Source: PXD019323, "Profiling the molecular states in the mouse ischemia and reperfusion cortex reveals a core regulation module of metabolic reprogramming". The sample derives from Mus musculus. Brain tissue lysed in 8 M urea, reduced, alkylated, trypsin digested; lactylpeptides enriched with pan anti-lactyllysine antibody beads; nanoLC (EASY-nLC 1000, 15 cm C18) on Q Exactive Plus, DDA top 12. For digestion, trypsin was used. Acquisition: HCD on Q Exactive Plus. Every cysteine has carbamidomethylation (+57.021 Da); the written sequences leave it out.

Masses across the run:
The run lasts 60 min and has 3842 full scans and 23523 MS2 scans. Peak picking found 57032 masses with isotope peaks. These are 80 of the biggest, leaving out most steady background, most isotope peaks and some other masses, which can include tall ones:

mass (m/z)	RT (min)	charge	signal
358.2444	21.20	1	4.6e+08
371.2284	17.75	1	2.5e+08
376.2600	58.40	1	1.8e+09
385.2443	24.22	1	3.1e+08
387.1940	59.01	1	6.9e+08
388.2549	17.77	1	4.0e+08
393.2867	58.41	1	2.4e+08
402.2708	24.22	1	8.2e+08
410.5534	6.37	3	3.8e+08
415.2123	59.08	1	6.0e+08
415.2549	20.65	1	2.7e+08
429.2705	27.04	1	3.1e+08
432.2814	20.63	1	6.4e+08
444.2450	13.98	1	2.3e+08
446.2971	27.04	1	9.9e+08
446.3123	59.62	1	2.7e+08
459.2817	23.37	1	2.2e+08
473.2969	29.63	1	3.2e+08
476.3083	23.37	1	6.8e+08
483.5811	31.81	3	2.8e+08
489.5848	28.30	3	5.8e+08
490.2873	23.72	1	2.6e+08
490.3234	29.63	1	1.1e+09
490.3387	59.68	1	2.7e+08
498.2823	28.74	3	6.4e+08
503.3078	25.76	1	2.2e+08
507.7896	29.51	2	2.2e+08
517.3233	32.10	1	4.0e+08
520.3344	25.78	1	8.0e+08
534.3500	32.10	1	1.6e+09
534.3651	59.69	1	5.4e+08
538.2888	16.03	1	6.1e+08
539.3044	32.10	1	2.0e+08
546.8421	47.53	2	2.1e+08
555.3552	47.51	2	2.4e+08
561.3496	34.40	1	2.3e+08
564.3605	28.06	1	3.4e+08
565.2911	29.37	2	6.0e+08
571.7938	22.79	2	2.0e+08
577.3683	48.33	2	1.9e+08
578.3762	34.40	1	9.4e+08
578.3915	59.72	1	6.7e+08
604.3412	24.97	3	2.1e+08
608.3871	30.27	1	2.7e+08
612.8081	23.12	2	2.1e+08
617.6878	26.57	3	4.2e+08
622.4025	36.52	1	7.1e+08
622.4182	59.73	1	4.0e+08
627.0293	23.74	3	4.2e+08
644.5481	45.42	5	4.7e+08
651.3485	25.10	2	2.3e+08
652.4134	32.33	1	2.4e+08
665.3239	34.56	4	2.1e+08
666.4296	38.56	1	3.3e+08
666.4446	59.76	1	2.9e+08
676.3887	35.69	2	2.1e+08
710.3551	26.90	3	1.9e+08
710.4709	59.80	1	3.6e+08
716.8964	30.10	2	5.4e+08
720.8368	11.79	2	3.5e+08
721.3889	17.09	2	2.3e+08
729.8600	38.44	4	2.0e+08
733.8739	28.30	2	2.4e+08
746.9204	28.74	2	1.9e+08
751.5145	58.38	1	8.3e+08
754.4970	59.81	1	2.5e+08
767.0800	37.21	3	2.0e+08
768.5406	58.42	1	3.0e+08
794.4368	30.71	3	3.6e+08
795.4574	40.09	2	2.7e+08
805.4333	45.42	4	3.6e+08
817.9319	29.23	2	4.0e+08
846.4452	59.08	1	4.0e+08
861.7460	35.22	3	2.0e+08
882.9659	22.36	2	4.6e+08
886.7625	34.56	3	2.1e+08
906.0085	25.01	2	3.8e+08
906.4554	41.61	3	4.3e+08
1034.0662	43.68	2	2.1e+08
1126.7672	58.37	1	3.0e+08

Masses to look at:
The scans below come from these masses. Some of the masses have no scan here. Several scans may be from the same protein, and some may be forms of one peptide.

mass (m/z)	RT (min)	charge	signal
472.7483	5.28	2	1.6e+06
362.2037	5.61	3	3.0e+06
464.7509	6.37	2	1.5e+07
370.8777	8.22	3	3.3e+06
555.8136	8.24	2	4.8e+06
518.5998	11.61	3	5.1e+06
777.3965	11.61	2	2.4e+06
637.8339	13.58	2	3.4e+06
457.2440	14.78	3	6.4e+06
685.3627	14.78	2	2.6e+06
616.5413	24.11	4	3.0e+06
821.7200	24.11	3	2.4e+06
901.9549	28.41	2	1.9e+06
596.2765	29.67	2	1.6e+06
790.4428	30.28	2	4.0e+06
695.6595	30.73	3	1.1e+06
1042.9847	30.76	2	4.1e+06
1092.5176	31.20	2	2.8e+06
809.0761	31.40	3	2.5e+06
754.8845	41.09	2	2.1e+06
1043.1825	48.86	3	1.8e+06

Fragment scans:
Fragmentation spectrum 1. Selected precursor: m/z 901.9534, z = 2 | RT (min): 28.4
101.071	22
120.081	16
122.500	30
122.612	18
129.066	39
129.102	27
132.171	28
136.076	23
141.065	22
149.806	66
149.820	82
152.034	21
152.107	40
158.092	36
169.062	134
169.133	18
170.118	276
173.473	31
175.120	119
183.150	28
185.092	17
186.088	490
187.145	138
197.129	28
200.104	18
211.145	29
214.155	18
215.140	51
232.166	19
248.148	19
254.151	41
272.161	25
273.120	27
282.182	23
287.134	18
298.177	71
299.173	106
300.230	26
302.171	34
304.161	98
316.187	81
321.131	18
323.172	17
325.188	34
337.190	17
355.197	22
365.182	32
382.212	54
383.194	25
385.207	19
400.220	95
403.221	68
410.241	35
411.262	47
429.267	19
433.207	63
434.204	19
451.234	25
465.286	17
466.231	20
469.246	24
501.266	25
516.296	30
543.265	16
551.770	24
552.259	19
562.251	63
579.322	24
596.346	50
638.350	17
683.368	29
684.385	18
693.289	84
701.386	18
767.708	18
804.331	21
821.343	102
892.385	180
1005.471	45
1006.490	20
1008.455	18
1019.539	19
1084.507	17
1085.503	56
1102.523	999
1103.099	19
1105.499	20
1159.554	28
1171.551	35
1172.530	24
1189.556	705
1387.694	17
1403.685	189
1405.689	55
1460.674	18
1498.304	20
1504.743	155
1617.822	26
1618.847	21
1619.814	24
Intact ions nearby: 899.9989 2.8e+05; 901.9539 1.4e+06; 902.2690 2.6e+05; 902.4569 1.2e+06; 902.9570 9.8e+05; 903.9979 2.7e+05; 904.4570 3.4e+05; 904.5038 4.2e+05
Hits: {"GQLTK[hydroxyisobutyryl]SPLAQMEEER": "fairly high"}
From: Septin-7 (Septin7, O55131)
Peak labels: 101.071: Imm-Q; 158.092: a2; 169.062: b2-NH3; 175.120: y1; 183.150: int PL-CO; 185.092: int SP; 186.088: b2; 187.145: int LT-CO; 197.129: int LT-H2O; 200.104: int AQ; 211.145: int PL; 215.140: int LT; 282.182: int PLA; 287.134: y2-NH3; 298.177: int SPL; 299.173: b3; 302.171: int K[hydroxyisobutyryl]S; 304.161: y2; 316.187: int TK[hydroxyisobutyryl]; 382.212: b4-H2O; 383.194: b4-NH3; 385.207: int TK[hydroxyisobutyryl]S-H2O; 400.220: b4; 403.221: int TK[hydroxyisobutyryl]S; 410.241: int PLAQ; 433.207: y3; 551.770: y9²⁺; 562.251: y4; 596.346: b5-H2O; 683.368: b6-H2O; 693.289: y5; 701.386: b6; 804.331: y6-NH3; 821.343: y6; 892.385: y7; 1005.471: y8; 1084.507: y9-H2O; 1085.503: y9-NH3; 1102.523: y9; 1171.551: y10-H2O; 1172.530: y10-NH3; 1189.556: y10; 1403.685: y11; 1504.743: y12; 1617.822: y13

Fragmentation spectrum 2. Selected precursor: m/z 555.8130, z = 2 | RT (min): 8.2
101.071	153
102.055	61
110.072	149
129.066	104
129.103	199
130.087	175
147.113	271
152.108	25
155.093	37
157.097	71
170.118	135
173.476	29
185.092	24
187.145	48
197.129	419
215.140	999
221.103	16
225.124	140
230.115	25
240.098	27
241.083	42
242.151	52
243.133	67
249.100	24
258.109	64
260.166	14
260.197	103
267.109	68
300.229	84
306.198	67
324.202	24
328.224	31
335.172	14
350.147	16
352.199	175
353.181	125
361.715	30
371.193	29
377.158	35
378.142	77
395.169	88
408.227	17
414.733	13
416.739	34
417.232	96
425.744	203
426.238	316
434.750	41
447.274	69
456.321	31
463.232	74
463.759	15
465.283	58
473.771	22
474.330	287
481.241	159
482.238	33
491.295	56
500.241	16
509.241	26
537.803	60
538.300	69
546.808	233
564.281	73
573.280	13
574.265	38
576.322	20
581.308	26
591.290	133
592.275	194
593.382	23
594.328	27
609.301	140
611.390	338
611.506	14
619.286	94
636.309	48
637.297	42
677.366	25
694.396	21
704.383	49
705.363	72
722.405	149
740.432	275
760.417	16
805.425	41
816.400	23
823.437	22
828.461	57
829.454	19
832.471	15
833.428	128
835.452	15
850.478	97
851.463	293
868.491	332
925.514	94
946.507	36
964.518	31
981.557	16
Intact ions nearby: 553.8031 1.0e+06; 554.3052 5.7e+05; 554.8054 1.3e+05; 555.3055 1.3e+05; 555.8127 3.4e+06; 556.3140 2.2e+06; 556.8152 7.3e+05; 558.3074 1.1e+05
Hits: {"EIQEHK[hydroxyisobutyryl]IK": "fairly high"}
From: Septin-7 (Septin7, O55131)
Peak labels: 101.071: Imm-Q; 102.055: a1; 110.072: Imm-H; 129.103: y1-H2O; 130.087: y1-NH3; 147.113: y1; 215.140: a2; 225.124: b2-H2O; 230.115: int QE-CO; 240.098: int QE-H2O; 242.151: int IQ; 243.133: b2; 249.100: int EH-H2O; 258.109: int QE; 260.197: y2; 267.109: int EH; 300.229: int K[hydroxyisobutyryl]I-CO; 306.198: y4²⁺; 324.202: int HK[hydroxyisobutyryl]-CO; 328.224: int K[hydroxyisobutyryl]I; 352.199: int HK[hydroxyisobutyryl]; 353.181: b3-H2O; 361.715: y5-H2O²⁺; 371.193: b3; 377.158: int QEH-H2O; 395.169: int QEH; 425.744: y6-H2O²⁺; 426.238: y6-NH3²⁺; 434.750: y6²⁺; 456.321: y3-H2O; 463.232: int EHK[hydroxyisobutyryl]-H2O; 465.283: int HK[hydroxyisobutyryl]I; 474.330: y3; 481.241: int EHK[hydroxyisobutyryl]; 491.295: y7²⁺; 500.241: b4; 546.808: p-H2O²⁺; 593.382: y4-H2O; 594.328: int EHK[hydroxyisobutyryl]I; 609.301: a5; 611.390: y4; 619.286: b5-H2O; 637.297: b5; 740.432: y5; 850.478: y6-H2O; 851.463: y6-NH3; 868.491: y6; 946.507: b7-H2O; 964.518: b7

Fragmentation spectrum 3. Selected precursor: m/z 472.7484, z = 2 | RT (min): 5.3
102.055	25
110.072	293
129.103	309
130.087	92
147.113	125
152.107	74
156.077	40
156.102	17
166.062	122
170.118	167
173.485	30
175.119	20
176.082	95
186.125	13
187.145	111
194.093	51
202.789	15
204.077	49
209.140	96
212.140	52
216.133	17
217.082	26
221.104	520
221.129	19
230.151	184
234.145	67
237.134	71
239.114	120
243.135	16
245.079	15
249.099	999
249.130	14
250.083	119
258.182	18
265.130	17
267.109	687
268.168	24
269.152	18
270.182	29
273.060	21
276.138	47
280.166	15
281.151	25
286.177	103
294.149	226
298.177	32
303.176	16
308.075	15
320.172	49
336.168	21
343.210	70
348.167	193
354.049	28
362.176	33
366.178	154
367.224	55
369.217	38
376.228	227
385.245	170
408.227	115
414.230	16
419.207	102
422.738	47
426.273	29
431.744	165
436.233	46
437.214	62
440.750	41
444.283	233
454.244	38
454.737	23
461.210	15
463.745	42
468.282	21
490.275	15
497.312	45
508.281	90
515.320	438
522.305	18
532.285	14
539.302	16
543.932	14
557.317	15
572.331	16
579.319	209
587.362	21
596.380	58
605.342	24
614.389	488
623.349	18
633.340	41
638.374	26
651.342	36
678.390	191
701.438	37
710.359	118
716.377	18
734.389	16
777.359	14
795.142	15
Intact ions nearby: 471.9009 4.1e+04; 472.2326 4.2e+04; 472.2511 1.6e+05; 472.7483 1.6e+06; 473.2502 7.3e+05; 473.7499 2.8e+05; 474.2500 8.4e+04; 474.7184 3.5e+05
Hits: {"EHVAK[hydroxyisobutyryl]M[Oxidation]K": "fairly high"}
From: Septin-7 (Septin7, O55131)
Peak labels: 102.055: a1; 110.072: Imm-H; 129.103: y1-H2O; 130.087: y1-NH3; 147.113: y1; 209.140: int HV-CO; 230.151: y2-CH4SO; 237.134: int HV; 239.114: a2; 249.099: b2-H2O; 258.182: int AK[hydroxyisobutyryl]-CO; 267.109: b2; 276.138: y2-H2O; 286.177: int AK[hydroxyisobutyryl]; 294.149: y2; 348.167: b3-H2O; 362.176: int K[hydroxyisobutyryl]M[Oxidation]; 366.178: b3; 376.228: y6-CH4SO²⁺; 385.245: int VAK[hydroxyisobutyryl]; 408.227: y6²⁺; 419.207: b4-H2O; 437.214: b4; 440.750: p-CH4SO²⁺; 444.283: y3-CH4SO; 463.745: p-H2O²⁺; 508.281: y3; 515.320: y4-CH4SO; 522.305: int HVAK[hydroxyisobutyryl]; 532.285: int VAK[hydroxyisobutyryl]M[Oxidation]; 579.319: y4; 614.389: y5-CH4SO; 623.349: a5; 633.340: b5-H2O; 651.342: b5; 678.390: y5; 734.389: b6-CH4SO

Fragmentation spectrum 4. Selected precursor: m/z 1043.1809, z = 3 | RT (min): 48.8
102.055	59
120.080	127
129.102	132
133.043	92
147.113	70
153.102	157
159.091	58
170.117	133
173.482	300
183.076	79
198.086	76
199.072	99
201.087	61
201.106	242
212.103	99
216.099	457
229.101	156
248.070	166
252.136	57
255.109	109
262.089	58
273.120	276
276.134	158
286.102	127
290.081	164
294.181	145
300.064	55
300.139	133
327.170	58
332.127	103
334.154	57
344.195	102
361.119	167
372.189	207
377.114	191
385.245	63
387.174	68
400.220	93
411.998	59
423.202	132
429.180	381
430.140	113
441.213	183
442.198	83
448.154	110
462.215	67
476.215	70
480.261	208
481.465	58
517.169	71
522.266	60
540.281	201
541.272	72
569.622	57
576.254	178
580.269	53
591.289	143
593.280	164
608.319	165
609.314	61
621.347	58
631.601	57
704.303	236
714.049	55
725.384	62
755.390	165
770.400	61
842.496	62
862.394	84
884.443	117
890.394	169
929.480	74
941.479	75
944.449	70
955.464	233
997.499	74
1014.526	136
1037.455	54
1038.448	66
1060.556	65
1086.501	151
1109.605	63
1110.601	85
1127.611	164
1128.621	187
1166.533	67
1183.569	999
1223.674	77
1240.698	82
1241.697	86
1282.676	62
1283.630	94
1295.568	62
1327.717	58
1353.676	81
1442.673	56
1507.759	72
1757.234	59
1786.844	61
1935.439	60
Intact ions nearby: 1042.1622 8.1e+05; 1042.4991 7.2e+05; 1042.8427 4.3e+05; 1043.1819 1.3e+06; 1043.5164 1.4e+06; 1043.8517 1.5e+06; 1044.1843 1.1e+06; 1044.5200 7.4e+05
Hits: {"NTGVSVGQK[hydroxyisobutyryl]GILSCEASAVPMAEFQWFK": "fairly high"}
From: Opioid binding protein/cell adhesion molecule-like (Opcml, G5E8G3)
Peak labels: 102.055: Imm-E; 120.080: Imm-F; 129.102: y1-H2O; 133.043: Imm-C(cam); 147.113: y1; 159.091: Imm-W; 183.076: int EA-H2O; 198.086: b2-H2O; 199.072: b2-NH3; 201.087: int EA; 201.106: int PM-CO; 216.099: b2; 229.101: int PM; 248.070: int SC; 255.109: b3-H2O; 262.089: int CE-CO; 273.120: b3; 276.134: int FQ; 290.081: int CE; 294.181: y2; 300.139: int PMA; 332.127: int MAE; 334.154: int WF; 344.195: a4; 361.119: int CEA; 372.189: b4; 377.114: int SCE; 385.245: int K[hydroxyisobutyryl]GI; 400.220: int GQK[hydroxyisobutyryl]; 429.180: int PMAE; 441.213: b5-H2O; 442.198: b5-NH3; 448.154: int SCEA; 462.215: int FQW; 476.215: int AEFQ; 480.261: y3; 540.281: b6-H2O; 541.272: b6-NH3; 576.254: int PMAEF; 591.289: y4-NH3; 608.319: y4; 755.390: y5; 884.443: y6; 955.464: y7; 997.499: b10-NH3; 1014.526: b10; 1086.501: y8; 1109.605: b11-H2O; 1110.601: b11-NH3; 1127.611: b11; 1128.621: b11+i; 1166.533: y9-NH3; 1183.569: y9; 1223.674: b12-NH3; 1240.698: b12; 1241.697: b12+i; 1327.717: b13; 1353.676: y11

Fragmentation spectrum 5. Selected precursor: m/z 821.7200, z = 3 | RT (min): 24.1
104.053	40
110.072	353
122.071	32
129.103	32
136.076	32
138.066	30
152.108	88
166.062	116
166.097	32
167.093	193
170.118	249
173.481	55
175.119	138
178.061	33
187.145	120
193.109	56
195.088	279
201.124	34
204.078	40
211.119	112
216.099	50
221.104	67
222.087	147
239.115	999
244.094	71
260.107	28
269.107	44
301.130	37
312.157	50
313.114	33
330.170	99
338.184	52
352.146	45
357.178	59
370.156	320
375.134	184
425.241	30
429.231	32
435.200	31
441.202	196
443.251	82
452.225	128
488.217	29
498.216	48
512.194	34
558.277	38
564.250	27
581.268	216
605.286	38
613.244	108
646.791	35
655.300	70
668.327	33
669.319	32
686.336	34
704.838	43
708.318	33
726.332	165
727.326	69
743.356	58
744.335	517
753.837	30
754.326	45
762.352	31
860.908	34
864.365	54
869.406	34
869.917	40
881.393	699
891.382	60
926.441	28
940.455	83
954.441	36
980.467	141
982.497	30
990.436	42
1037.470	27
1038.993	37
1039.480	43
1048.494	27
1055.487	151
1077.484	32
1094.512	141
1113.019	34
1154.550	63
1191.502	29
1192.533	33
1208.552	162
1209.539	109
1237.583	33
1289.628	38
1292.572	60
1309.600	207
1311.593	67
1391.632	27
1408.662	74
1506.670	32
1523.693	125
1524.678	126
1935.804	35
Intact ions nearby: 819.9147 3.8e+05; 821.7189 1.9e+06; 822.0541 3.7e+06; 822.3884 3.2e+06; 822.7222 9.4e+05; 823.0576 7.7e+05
Hits: {"THMQDLK[hydroxyisobutyryl]DVTNNVHYENYR": "fairly high"}
From: Septin-7 (Septin7, O55131)
Peak labels: 104.053: Imm-M; 110.072: Imm-H; 136.076: Imm-Y; 175.119: y1; 201.124: int VT; 211.119: a2; 216.099: int TN; 221.104: b2-H2O; 239.115: b2; 244.094: int QD; 260.107: int MQ; 269.107: int HM; 301.130: int HY; 330.170: int K[hydroxyisobutyryl]D; 338.184: y2; 352.146: b3-H2O; 357.178: int QDL; 370.156: b3; 375.134: int MQD; 435.200: y3-NH3; 441.202: y6²⁺; 443.251: int DLK[hydroxyisobutyryl]; 452.225: y3; 488.217: int MQDL; 498.216: b4; 512.194: int HMQD; 558.277: int DLK[hydroxyisobutyryl]D; 564.250: y4-NH3; 581.268: y4; 613.244: b5; 646.791: y10-NH3²⁺; 655.300: y10²⁺; 704.838: y11²⁺; 708.318: b6-H2O; 726.332: b6; 744.335: y5; 753.837: y12-NH3²⁺; 762.352: y12²⁺; 860.908: y13-NH3²⁺; 864.365: y6-NH3; 869.406: y13²⁺; 881.393: y6; 940.455: b7; 980.467: y7; 1037.470: b8-H2O; 1038.993: y16-NH3²⁺; 1055.487: b8; 1077.484: y8-NH3; 1094.512: y8; 1113.019: y17²⁺; 1154.550: b9; 1208.552: y9; 1237.583: b10-H2O; 1292.572: y10-NH3; 1309.600: y10; 1391.632: y11-NH3; 1408.662: y11; 1506.670: y12-NH3; 1523.693: y12

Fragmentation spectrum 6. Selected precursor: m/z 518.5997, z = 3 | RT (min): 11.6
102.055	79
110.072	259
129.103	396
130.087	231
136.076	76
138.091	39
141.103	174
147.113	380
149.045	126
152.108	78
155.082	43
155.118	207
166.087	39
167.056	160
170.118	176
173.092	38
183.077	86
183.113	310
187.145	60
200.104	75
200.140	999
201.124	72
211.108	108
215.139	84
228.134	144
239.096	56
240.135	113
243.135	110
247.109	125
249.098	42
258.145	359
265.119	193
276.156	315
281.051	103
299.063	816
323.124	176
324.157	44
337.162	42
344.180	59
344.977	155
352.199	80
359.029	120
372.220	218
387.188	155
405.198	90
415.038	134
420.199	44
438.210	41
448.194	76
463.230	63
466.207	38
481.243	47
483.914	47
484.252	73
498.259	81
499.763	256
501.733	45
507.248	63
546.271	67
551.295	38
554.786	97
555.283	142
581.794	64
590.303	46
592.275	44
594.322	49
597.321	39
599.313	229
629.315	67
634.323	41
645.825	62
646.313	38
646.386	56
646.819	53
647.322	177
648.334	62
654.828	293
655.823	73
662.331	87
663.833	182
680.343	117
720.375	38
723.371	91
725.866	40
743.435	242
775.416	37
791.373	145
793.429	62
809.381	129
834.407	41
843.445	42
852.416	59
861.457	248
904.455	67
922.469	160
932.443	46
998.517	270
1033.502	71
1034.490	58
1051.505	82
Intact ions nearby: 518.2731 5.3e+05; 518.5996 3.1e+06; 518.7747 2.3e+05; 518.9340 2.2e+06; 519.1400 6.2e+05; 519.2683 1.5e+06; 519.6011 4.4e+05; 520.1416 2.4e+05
Hits: {"NLEAQHK[hydroxyisobutyryl]ELEEK": "fairly high"}
From: Septin-7 (Septin7, O55131)
Peak labels: 102.055: Imm-E; 110.072: Imm-H; 129.103: y1-H2O; 130.087: y1-NH3; 147.113: y1; 200.140: a2; 211.108: b2-NH3; 228.134: b2; 258.145: y2-H2O; 276.156: y2; 337.162: int AQH; 387.188: y3-H2O; 405.198: y3; 463.230: int HK[hydroxyisobutyryl]E-H2O; 466.207: int EAQH; 481.243: int HK[hydroxyisobutyryl]E; 499.763: y7²⁺; 551.295: int AQHK[hydroxyisobutyryl]; 554.786: y8-H2O²⁺; 555.283: y8-NH3²⁺; 590.303: y9-H2O²⁺; 594.322: int HK[hydroxyisobutyryl]EL; 599.313: y9²⁺; 629.315: y5-H2O; 647.322: y5; 654.828: y10-H2O²⁺; 663.833: y10²⁺; 720.375: y11²⁺; 843.445: y6-H2O; 861.457: y6; 998.517: y7

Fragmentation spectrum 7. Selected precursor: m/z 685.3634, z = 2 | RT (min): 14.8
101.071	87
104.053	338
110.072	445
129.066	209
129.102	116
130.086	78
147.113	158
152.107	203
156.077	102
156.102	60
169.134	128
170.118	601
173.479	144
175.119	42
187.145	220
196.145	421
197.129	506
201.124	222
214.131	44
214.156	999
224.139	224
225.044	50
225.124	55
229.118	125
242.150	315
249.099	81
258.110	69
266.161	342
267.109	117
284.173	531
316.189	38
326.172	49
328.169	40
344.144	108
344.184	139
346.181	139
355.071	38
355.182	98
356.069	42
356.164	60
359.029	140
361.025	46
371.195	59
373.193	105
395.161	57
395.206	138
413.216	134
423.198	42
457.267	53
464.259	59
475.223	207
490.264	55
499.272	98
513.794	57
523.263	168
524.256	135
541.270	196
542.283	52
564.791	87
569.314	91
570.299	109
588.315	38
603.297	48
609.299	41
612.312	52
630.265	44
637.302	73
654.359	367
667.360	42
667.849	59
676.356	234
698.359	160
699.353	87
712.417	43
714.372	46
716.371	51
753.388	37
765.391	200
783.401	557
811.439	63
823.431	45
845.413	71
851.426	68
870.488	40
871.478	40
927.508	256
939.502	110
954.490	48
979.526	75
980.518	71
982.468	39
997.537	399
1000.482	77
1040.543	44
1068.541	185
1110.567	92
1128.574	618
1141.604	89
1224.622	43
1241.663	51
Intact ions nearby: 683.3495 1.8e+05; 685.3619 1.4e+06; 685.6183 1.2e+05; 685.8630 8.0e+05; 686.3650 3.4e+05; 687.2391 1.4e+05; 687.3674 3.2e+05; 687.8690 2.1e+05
Hits: {"QIMK[hydroxyisobutyryl]EIQEHK": "fairly high"}
From: Septin-7 (Septin7, O55131)
Peak labels: 101.071: a1; 104.053: Imm-M; 110.072: Imm-H; 129.102: y1-H2O; 130.086: y1-NH3; 147.113: y1; 214.156: a2; 224.139: b2-H2O; 225.124: b2-NH3; 242.150: b2; 249.099: int EH-H2O; 258.110: int QE; 266.161: y2-H2O; 267.109: int EH; 284.173: y2; 316.189: int K[hydroxyisobutyryl]E-CO; 326.172: int K[hydroxyisobutyryl]E-H2O; 344.184: int K[hydroxyisobutyryl]E; 346.181: int MK[hydroxyisobutyryl]; 355.182: b3-H2O; 356.164: b3-NH3; 371.195: int EIQ; 373.193: b3; 395.206: y3-H2O; 413.216: y3; 457.267: int K[hydroxyisobutyryl]EI; 475.223: int MK[hydroxyisobutyryl]E; 490.264: y7-H2O²⁺; 499.272: y7²⁺; 523.263: y4-H2O; 541.270: y4; 564.791: y8²⁺; 569.314: b4-H2O; 570.299: b4-NH3; 612.312: b9²⁺; 654.359: y5; 676.356: p-H2O²⁺; 698.359: b5-H2O; 716.371: b5; 765.391: y6-H2O; 783.401: y6; 811.439: b6-H2O; 939.502: b7-H2O; 979.526: y7-H2O; 980.518: y7-NH3; 997.537: y7; 1068.541: b8-H2O; 1110.567: y8-H2O; 1128.574: y8; 1224.622: y9-NH3; 1241.663: y9

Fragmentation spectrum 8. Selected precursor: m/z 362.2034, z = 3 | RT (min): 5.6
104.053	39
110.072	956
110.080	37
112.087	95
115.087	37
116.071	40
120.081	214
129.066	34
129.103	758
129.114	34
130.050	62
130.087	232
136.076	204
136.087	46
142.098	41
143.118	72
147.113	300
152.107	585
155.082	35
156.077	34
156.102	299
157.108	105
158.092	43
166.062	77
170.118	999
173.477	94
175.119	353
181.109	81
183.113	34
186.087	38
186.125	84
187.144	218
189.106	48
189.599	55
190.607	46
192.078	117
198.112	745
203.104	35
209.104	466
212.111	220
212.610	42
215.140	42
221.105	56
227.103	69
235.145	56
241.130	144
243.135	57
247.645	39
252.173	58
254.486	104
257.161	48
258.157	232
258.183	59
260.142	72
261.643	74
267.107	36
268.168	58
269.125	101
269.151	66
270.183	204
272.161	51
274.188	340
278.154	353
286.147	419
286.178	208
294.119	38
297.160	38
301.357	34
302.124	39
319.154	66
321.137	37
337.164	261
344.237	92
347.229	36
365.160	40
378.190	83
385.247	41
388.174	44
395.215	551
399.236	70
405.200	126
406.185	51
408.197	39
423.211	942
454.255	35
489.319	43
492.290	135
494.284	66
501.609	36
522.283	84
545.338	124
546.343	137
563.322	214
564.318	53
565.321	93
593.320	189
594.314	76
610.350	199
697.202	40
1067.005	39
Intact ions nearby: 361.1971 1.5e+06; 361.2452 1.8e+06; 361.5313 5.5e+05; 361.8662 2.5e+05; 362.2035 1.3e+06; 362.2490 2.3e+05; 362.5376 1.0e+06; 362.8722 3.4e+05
Hits: {"REHVAK[hydroxyisobutyryl]MK": "fairly high"}
From: Septin-7 (Septin7, O55131)
Peak labels: 104.053: Imm-M; 110.072: Imm-H; 112.087: Imm-R-NH3; 129.103: y1-H2O; 129.114: a1; 130.087: y1-NH3; 147.113: y1; 203.104: b3-H2O²⁺; 212.111: b3²⁺; 212.610: b3²⁺+i; 258.157: a2; 260.142: y2-H2O; 261.643: b4²⁺; 269.125: b2-NH3; 278.154: y2; 286.147: b2; 297.160: b5²⁺; 385.247: int VAK[hydroxyisobutyryl]; 395.215: a3; 405.200: b3-H2O; 406.185: b3-NH3; 423.211: b3; 492.290: y3; 494.284: a4; 522.283: b4; 563.322: y4; 565.321: a5; 593.320: b5

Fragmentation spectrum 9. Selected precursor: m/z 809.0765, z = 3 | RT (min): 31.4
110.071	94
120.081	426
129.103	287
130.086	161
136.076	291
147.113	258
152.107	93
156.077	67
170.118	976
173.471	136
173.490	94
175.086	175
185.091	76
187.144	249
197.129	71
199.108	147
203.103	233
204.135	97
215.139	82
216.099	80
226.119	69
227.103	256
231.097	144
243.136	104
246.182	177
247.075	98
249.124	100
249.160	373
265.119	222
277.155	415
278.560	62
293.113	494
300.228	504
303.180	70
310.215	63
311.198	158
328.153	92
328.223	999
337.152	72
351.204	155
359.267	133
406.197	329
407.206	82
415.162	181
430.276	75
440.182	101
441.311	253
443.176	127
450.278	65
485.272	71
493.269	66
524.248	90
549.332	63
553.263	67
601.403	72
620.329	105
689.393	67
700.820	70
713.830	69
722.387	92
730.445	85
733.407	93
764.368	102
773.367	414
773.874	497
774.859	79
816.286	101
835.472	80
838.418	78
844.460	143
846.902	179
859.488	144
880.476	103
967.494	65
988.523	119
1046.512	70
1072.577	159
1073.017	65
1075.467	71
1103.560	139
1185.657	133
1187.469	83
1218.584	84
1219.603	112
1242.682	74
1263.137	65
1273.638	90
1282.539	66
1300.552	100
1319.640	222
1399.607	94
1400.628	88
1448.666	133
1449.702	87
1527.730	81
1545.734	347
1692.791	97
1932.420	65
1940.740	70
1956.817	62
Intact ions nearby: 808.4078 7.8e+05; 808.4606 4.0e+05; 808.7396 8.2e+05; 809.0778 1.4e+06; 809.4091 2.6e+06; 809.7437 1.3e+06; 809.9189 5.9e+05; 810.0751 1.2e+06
Hits: {"IK[hydroxyisobutyryl]IYEFPETDDEEENKLVK": "fairly high"}
From: Septin-7 (Septin7, O55131)
Peak labels: 120.081: Imm-F; 129.103: y1-H2O; 130.086: y1-NH3; 136.076: Imm-Y; 147.113: y1; 246.182: y2; 300.228: a2; 310.215: b2-H2O; 311.198: b2-NH3; 328.153: int PET; 328.223: b2; 359.267: y3; 406.197: int IYE; 440.182: int YEF; 441.311: b3; 443.176: int PETD; 485.272: int ENKL; 553.263: int IYEF; 601.403: y5; 620.329: int K[hydroxyisobutyryl]IYE; 730.445: y6; 733.407: b5; 764.368: y13-H2O²⁺; 773.367: y13²⁺; 773.874: y13²⁺+i; 774.859: b12-H2O²⁺; 846.902: y14²⁺; 859.488: y7; 880.476: b6; 988.523: y8; 1103.560: y9; 1218.584: y10; 1319.640: y11; 1448.666: y12; 1527.730: y13-H2O; 1545.734: y13; 1692.791: y14

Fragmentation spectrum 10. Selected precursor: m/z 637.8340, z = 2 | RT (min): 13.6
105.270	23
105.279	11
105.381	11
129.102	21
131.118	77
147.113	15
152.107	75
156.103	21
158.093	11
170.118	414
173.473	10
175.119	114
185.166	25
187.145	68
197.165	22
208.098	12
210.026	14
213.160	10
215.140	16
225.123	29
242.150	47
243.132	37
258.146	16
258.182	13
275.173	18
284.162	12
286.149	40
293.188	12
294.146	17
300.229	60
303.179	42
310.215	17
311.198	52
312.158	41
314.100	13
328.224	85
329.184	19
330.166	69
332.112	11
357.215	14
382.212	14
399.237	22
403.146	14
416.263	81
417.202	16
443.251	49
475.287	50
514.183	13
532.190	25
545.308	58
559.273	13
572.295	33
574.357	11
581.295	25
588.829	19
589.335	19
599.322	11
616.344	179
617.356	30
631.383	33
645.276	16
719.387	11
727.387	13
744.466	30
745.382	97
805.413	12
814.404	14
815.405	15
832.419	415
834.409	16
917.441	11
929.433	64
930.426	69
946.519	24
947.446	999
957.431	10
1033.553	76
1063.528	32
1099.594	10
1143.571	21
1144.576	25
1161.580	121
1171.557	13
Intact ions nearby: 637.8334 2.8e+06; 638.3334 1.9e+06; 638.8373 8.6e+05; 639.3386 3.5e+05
Hits: {"LK[hydroxyisobutyryl]DSEAELQR": "fairly high"}
From: Septin-7 (Septin7, O55131)
Peak labels: 158.093: y1-NH3; 175.119: y1; 242.150: int LQ; 286.149: y2-NH3; 300.229: a2; 303.179: y2; 310.215: b2-H2O; 311.198: b2-NH3; 314.100: int DSE-H2O; 328.224: b2; 330.166: b5²⁺; 332.112: int DSE; 399.237: y3-NH3; 403.146: int DSEA; 416.263: y3; 417.202: int K[hydroxyisobutyryl]DS; 443.251: b3; 545.308: y4; 581.295: y9²⁺; 599.322: y5-NH3; 616.344: y5; 745.382: y6; 814.404: y7-H2O; 832.419: y7; 929.433: y8-H2O; 930.426: y8-NH3; 947.446: y8; 1143.571: y9-H2O; 1144.576: y9-H2O+i; 1161.580: y9

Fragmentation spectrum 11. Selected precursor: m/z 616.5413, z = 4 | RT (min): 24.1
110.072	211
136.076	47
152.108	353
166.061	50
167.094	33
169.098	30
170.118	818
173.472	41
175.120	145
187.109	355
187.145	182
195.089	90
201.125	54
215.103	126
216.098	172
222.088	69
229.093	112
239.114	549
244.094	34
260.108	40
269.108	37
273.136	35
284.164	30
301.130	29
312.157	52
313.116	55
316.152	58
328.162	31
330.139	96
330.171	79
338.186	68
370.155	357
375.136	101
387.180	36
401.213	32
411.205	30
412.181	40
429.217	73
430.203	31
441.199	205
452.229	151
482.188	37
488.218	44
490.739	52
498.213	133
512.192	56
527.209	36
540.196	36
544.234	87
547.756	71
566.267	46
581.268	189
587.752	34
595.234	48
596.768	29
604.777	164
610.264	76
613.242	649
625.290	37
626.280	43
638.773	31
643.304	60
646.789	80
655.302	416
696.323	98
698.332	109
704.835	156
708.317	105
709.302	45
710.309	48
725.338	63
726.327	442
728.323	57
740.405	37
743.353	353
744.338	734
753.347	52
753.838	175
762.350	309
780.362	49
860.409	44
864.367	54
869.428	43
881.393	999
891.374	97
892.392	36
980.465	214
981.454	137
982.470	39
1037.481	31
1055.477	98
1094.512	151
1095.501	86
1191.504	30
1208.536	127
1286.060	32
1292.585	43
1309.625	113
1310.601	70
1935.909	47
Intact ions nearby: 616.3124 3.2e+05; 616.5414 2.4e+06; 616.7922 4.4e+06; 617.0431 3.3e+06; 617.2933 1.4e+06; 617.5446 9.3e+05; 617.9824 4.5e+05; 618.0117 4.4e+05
The same neutral mass as scan 5, in a different charge state and at about the same time. Shared peaks include that scan's y6, y6²⁺, y7, y8, y9, y10²⁺, y11²⁺ and y12²⁺.
Hits: {"THMQDLK[hydroxyisobutyryl]DVTNNVHYENYR": "fairly high"}
From: Septin-7 (Septin7, O55131)
Peak labels: 110.072: Imm-H; 136.076: Imm-Y; 175.120: y1; 187.109: int DV-CO; 201.125: int VT; 215.103: int DV; 216.098: int TN; 229.093: int NN; 239.114: b2; 244.094: int QD; 260.108: int MQ; 269.108: int HM; 273.136: int HY-CO; 301.130: int HY; 316.152: int DVT; 328.162: int NNV; 330.139: int TNN; 338.186: y2; 370.155: b3; 375.136: int MQD; 441.199: y6²⁺; 452.229: y3; 488.218: int MQDL; 490.739: y7²⁺; 498.213: b4; 512.192: int HMQD; 547.756: y8²⁺; 581.268: y4; 595.234: b5-H2O; 604.777: y9²⁺; 613.242: b5; 646.789: y10-NH3²⁺; 655.302: y10²⁺; 696.323: y11-NH3²⁺; 698.332: a6; 704.835: y11²⁺; 708.317: b6-H2O; 709.302: b6-NH3; 726.327: b6; 744.338: y5; 753.347: y12-H2O²⁺; 753.838: y12-NH3²⁺; 762.350: y12²⁺; 860.409: b14²⁺; 864.367: y6-NH3; 869.428: y13²⁺; 881.393: y6; 980.465: y7; 1037.481: b8-H2O; 1055.477: b8; 1094.512: y8; 1191.504: y9-NH3; 1208.536: y9; 1292.585: y10-NH3

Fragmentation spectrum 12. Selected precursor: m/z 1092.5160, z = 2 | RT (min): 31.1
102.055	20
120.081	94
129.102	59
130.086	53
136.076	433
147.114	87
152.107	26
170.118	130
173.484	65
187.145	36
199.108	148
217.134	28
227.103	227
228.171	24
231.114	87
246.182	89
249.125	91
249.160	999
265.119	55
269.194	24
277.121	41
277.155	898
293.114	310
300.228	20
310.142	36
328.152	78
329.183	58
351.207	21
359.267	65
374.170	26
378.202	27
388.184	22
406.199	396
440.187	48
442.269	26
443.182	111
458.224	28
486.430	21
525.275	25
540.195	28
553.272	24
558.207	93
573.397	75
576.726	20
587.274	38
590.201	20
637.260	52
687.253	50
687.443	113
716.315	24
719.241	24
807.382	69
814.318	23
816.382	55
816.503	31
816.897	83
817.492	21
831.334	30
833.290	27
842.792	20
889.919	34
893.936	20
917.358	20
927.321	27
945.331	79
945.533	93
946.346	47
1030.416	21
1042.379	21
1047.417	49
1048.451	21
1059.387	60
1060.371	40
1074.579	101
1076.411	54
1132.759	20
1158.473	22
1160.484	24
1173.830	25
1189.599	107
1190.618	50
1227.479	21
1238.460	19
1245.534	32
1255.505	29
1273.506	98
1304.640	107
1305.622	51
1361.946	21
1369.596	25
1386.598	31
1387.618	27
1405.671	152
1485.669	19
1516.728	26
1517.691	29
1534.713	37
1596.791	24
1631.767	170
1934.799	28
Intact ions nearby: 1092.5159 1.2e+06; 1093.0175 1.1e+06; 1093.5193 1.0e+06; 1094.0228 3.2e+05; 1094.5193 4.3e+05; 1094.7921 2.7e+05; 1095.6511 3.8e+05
Compared with scan 9, the neutral mass is about 241.19 Da lighter. The peaks in common include scan 9's y1, y2 and y3.
Hits: {"IYEFPETDDEEENK[hydroxyisobutyryl]LVK": "fairly high"}
From: Septin-7 (Septin7, O55131)
Peak labels: 102.055: Imm-E; 120.081: Imm-F; 129.102: y1-H2O; 130.086: y1-NH3; 136.076: Imm-Y; 147.114: y1; 199.108: int PE-CO; 227.103: int PE; 228.171: y2-H2O; 246.182: y2; 249.125: int EF-CO; 249.160: a2; 265.119: int YE-CO; 277.121: int EF; 277.155: b2; 293.114: int YE; 310.142: int PET-H2O; 328.152: int PET; 329.183: int NK[hydroxyisobutyryl]; 359.267: y3; 374.170: int EFP; 378.202: a3; 388.184: b3-H2O; 406.199: b3; 442.269: int NK[hydroxyisobutyryl]L; 443.182: int PETD; 458.224: int ENK[hydroxyisobutyryl]; 525.275: a4; 553.272: b4; 558.207: int PETDD; 573.397: y4; 687.253: int PETDDE; 687.443: y5; 807.382: y13-H2O²⁺; 816.382: y13²⁺; 889.919: y14²⁺; 945.533: y7; 1074.579: y8; 1189.599: y9; 1304.640: y10; 1405.671: y11; 1516.728: y12-H2O; 1517.691: y12-NH3; 1534.713: y12; 1631.767: y13

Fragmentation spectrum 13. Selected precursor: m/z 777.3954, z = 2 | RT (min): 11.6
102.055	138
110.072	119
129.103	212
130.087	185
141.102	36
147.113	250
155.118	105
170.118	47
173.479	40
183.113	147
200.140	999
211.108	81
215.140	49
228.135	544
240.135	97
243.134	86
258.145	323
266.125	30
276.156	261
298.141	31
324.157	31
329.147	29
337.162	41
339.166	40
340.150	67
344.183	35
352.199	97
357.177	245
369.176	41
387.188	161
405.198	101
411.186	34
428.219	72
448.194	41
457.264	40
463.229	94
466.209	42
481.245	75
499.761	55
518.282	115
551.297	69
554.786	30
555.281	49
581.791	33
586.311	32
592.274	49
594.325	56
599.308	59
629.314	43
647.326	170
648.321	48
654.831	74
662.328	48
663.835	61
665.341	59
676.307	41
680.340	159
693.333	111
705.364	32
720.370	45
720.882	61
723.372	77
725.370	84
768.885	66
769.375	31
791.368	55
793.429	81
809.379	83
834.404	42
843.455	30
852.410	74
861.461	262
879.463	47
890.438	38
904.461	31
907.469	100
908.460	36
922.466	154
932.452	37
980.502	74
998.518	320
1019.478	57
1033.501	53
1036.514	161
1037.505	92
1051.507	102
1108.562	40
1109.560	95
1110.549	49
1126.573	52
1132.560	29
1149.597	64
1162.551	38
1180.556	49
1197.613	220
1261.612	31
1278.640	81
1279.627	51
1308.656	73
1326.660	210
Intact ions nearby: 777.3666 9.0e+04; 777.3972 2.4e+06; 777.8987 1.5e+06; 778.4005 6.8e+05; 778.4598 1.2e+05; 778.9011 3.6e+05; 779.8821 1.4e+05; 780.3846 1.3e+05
Same neutral mass as scan 6, at another charge and at about the same time. The peaks in common include that scan's y3, y5, y6, y7, y7²⁺, y9²⁺, y10²⁺ and y11²⁺.
Hits: {"NLEAQHK[hydroxyisobutyryl]ELEEK": "fairly high"}
From: Septin-7 (Septin7, O55131)
Peak labels: 102.055: Imm-E; 110.072: Imm-H; 129.103: y1-H2O; 130.087: y1-NH3; 147.113: y1; 200.140: a2; 211.108: b2-NH3; 215.140: int LE-CO; 228.135: b2; 243.134: int LE; 258.145: y2-H2O; 266.125: int QH; 276.156: y2; 329.147: int EAQ; 337.162: int AQH; 339.166: b3-H2O; 340.150: b3-NH3; 344.183: int K[hydroxyisobutyryl]E; 352.199: int HK[hydroxyisobutyryl]; 357.177: b3; 387.188: y3-H2O; 405.198: y3; 411.186: b4-NH3; 428.219: b4; 457.264: int K[hydroxyisobutyryl]EL; 463.229: int HK[hydroxyisobutyryl]E-H2O; 466.209: int EAQH; 481.245: int HK[hydroxyisobutyryl]E; 499.761: y7²⁺; 518.282: y4; 551.297: int AQHK[hydroxyisobutyryl]; 554.786: y8-H2O²⁺; 555.281: y8-NH3²⁺; 586.311: int K[hydroxyisobutyryl]ELE; 594.325: int HK[hydroxyisobutyryl]EL; 599.308: y9²⁺; 629.314: y5-H2O; 647.326: y5; 654.831: y10-H2O²⁺; 663.835: y10²⁺; 665.341: a6; 676.307: b6-NH3; 693.333: b6; 720.370: y11²⁺; 768.885: p-NH3²⁺; 843.455: y6-H2O; 861.461: y6; 890.438: b7-NH3; 907.469: b7; 980.502: y7-H2O; 998.518: y7; 1019.478: b8-NH3; 1036.514: b8; 1108.562: y8-H2O; 1109.560: y8-NH3; 1126.573: y8; 1132.560: b9-NH3; 1149.597: b9; 1197.613: y9; 1261.612: b10-NH3; 1278.640: b10; 1308.656: y10-H2O; 1326.660: y10

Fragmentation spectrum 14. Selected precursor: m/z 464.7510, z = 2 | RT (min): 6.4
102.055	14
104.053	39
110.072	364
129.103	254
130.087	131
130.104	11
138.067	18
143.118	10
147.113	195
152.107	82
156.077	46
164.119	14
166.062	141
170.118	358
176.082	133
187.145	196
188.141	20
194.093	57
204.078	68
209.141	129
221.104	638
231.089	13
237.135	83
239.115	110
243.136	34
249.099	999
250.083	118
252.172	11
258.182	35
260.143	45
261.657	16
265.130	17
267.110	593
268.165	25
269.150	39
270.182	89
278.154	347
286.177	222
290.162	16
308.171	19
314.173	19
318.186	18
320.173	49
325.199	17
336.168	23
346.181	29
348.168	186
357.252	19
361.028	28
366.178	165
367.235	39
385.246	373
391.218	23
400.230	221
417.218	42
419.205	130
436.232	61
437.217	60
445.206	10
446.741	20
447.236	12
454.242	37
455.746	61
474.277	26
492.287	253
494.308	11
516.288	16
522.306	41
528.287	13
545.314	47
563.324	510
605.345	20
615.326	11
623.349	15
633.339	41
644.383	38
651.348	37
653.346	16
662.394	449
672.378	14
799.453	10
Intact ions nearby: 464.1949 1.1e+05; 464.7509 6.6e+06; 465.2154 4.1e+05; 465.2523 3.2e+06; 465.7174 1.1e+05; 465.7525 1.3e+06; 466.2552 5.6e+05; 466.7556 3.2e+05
Relative to scan 3, the neutral mass is about 15.99 Da lighter. Shared peaks include scan 3's b2, b3, b4, b5 and y1. Moved by the same mass, divided by the ion's charge: scan 3's y2 to 278.154, y3 to 492.287, y4 to 563.324, y5 to 662.394, y6²⁺ to 400.230.
Hits: {"EHVAK[hydroxyisobutyryl]MK": "fairly high"}
From: Septin-7 (Septin7, O55131)
Peak labels: 102.055: a1; 104.053: Imm-M; 110.072: Imm-H; 129.103: y1-H2O; 130.087: y1-NH3; 147.113: y1; 209.141: int HV-CO; 237.135: int HV; 239.115: a2; 249.099: b2-H2O; 258.182: int AK[hydroxyisobutyryl]-CO; 260.143: y2-H2O; 267.110: b2; 278.154: y2; 286.177: int AK[hydroxyisobutyryl]; 308.171: int HVA; 318.186: int K[hydroxyisobutyryl]M-CO; 346.181: int K[hydroxyisobutyryl]M; 348.168: b3-H2O; 366.178: b3; 385.246: int VAK[hydroxyisobutyryl]; 400.230: y6²⁺; 417.218: int AK[hydroxyisobutyryl]M; 419.205: b4-H2O; 437.217: b4; 455.746: p-H2O²⁺; 474.277: y3-H2O; 492.287: y3; 516.288: int VAK[hydroxyisobutyryl]M; 522.306: int HVAK[hydroxyisobutyryl]; 545.314: y4-H2O; 563.324: y4; 623.349: a5; 633.339: b5-H2O; 651.348: b5; 662.394: y5; 799.453: y6

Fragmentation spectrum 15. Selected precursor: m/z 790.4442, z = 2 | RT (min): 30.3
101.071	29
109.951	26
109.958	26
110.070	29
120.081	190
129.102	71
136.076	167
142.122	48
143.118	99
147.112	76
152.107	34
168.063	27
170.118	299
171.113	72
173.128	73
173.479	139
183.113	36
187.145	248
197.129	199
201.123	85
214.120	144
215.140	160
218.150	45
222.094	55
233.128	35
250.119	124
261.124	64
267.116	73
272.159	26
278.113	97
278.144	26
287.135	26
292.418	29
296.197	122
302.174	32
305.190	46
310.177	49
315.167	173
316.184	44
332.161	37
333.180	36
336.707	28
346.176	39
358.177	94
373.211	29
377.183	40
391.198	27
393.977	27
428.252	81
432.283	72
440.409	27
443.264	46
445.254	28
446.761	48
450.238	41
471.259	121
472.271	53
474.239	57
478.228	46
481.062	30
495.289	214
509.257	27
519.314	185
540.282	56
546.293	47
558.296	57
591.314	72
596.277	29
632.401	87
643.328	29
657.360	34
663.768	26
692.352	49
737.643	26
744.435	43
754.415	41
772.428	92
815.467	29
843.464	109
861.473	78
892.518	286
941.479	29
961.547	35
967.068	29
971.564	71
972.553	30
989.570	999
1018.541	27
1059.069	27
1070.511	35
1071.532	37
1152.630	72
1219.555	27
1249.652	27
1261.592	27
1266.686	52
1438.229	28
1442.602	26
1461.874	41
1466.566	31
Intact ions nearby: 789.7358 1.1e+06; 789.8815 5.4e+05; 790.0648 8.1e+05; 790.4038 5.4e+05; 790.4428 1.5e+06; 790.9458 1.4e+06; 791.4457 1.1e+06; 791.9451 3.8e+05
Hits: {"ITVNYPPYISK[hydroxyisobutyryl]AK": "fairly high"}
From: Opioid binding protein/cell adhesion molecule-like (Opcml, G5E8G3)
Peak labels: 129.102: y1-H2O; 136.076: Imm-Y; 147.112: y1; 187.145: a2; 197.129: b2-H2O; 201.123: y2-NH3; 214.120: int VN; 215.140: b2; 218.150: y2; 233.128: int YP-CO; 250.119: int NY-CO; 261.124: int YP; 278.113: int NY; 296.197: b3-H2O; 302.174: int SK[hydroxyisobutyryl]; 315.167: int TVN; 358.177: int YPP; 373.211: int SK[hydroxyisobutyryl]A; 377.183: int VNY; 428.252: b4; 432.283: y3; 446.761: y7²⁺; 471.259: int PPYI; 474.239: int VNYP; 478.228: int TVNY; 495.289: y8²⁺; 519.314: y4; 558.296: int PPYIS; 591.314: b5; 632.401: y5; 772.428: int PPYISK[hydroxyisobutyryl]; 892.518: y7; 971.564: y8-H2O; 972.553: y8-NH3; 989.570: y8; 1152.630: y9; 1249.652: y10-NH3; 1266.686: y10

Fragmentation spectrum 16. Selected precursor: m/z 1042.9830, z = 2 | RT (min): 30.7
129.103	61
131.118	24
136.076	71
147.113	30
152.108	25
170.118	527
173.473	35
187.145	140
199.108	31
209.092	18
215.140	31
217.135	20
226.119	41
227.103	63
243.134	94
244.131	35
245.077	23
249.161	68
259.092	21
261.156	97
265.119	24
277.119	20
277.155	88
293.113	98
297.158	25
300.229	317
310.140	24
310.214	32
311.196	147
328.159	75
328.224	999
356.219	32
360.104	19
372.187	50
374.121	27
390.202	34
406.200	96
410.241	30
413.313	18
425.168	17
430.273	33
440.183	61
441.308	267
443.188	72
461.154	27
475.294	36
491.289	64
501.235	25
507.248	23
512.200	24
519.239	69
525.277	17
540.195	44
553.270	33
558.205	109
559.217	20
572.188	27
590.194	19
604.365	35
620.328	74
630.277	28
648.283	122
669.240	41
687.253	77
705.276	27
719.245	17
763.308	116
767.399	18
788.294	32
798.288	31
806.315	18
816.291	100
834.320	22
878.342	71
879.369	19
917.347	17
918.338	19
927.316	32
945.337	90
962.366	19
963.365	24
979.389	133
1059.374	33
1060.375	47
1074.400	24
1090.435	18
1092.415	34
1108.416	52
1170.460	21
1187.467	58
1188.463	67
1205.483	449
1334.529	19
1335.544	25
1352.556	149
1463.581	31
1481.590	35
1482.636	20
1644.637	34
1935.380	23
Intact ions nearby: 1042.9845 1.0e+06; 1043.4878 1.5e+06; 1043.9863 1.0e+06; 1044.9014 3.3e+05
Compared with scan 9, this peptide measures about 340.26 Da lighter. The peaks in common include scan 9's b2, b3 and y1. Moved by the same mass: scan 9's y7 to 519.239 (y4 here), y8 to 648.283 (y5 here), y9 to 763.308 (y6 here), y10 to 878.342 (y7 here), y11 to 979.389 (y8 here).
Hits: {"IK[hydroxyisobutyryl]IYEFPETDDEEENK": "fairly high"}
From: Septin-7 (Septin7, O55131)
Peak labels: 129.103: y1-H2O; 136.076: Imm-Y; 147.113: y1; 199.108: int PE-CO; 209.092: int PE-H2O; 227.103: int PE; 244.131: y2-NH3; 245.077: int DE; 249.161: int IY-CO; 259.092: int EE; 261.156: y2; 265.119: int YE-CO; 277.119: int EF; 277.155: int IY; 293.113: int YE; 300.229: a2; 310.214: b2-H2O; 311.196: b2-NH3; 328.224: b2; 360.104: int DDE; 372.187: y3-H2O; 374.121: int DEE; 390.202: y3; 406.200: int IYE; 413.313: a3; 440.183: int YEF; 441.308: b3; 461.154: int ETDD; 491.289: int K[hydroxyisobutyryl]IY; 501.235: y4-H2O; 519.239: y4; 553.270: int IYEF; 558.205: int PETDD; 604.365: b4; 620.328: int K[hydroxyisobutyryl]IYE; 630.277: y5-H2O; 648.283: y5; 687.253: int PETDDE; 763.308: y6; 878.342: y7; 879.369: y14²⁺; 962.366: y8-NH3; 979.389: y8; 1090.435: y9-H2O; 1108.416: y9; 1187.467: y10-H2O; 1188.463: y10-NH3; 1205.483: y10; 1334.529: y11-H2O; 1335.544: y11-NH3; 1352.556: y11; 1463.581: y12-H2O; 1481.590: y12; 1644.637: y13

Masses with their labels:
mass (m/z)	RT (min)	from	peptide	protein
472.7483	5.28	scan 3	EHVAK[hydroxyisobutyryl]M[Oxidation]K	Septin7
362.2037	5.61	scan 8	REHVAK[hydroxyisobutyryl]MK	Septin7
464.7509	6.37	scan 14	EHVAK[hydroxyisobutyryl]MK	Septin7
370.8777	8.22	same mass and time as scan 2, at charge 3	EIQEHK[hydroxyisobutyryl]IK	Septin7
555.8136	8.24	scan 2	EIQEHK[hydroxyisobutyryl]IK	Septin7
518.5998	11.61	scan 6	NLEAQHK[hydroxyisobutyryl]ELEEK	Septin7
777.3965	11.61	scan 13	NLEAQHK[hydroxyisobutyryl]ELEEK	Septin7
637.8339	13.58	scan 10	LK[hydroxyisobutyryl]DSEAELQR	Septin7
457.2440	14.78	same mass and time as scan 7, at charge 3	QIMK[hydroxyisobutyryl]EIQEHK	Septin7
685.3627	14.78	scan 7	QIMK[hydroxyisobutyryl]EIQEHK	Septin7
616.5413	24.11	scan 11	THMQDLK[hydroxyisobutyryl]DVTNNVHYENYR	Septin7
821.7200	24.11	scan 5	THMQDLK[hydroxyisobutyryl]DVTNNVHYENYR	Septin7
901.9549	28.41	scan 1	GQLTK[hydroxyisobutyryl]SPLAQMEEER	Septin7
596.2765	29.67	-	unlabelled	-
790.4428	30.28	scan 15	ITVNYPPYISK[hydroxyisobutyryl]AK	Opcml
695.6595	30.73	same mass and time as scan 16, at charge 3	IK[hydroxyisobutyryl]IYEFPETDDEEENK	Septin7
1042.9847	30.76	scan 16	IK[hydroxyisobutyryl]IYEFPETDDEEENK	Septin7
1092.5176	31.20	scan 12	IYEFPETDDEEENK[hydroxyisobutyryl]LVK	Septin7
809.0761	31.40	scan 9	IK[hydroxyisobutyryl]IYEFPETDDEEENKLVK	Septin7
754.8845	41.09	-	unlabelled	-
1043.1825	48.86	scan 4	NTGVSVGQK[hydroxyisobutyryl]GILSCEASAVPMAEFQWFK	Opcml

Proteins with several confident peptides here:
- Scans 1, 2, 3, 5, 6, 7, 8, 9, 10, 11, 12, 13, 14 and 16: 11 peptides of Septin-7 (Septin7, O55131). These scans cover residues 209-237, 291-309, 328-350, 371-380 and 388-399 of its 436 residues.
- Scans 4 and 15: 2 peptides of Opioid binding protein/cell adhesion molecule-like (Opcml, G5E8G3). These scans cover residues 218-258 of its 345 residues.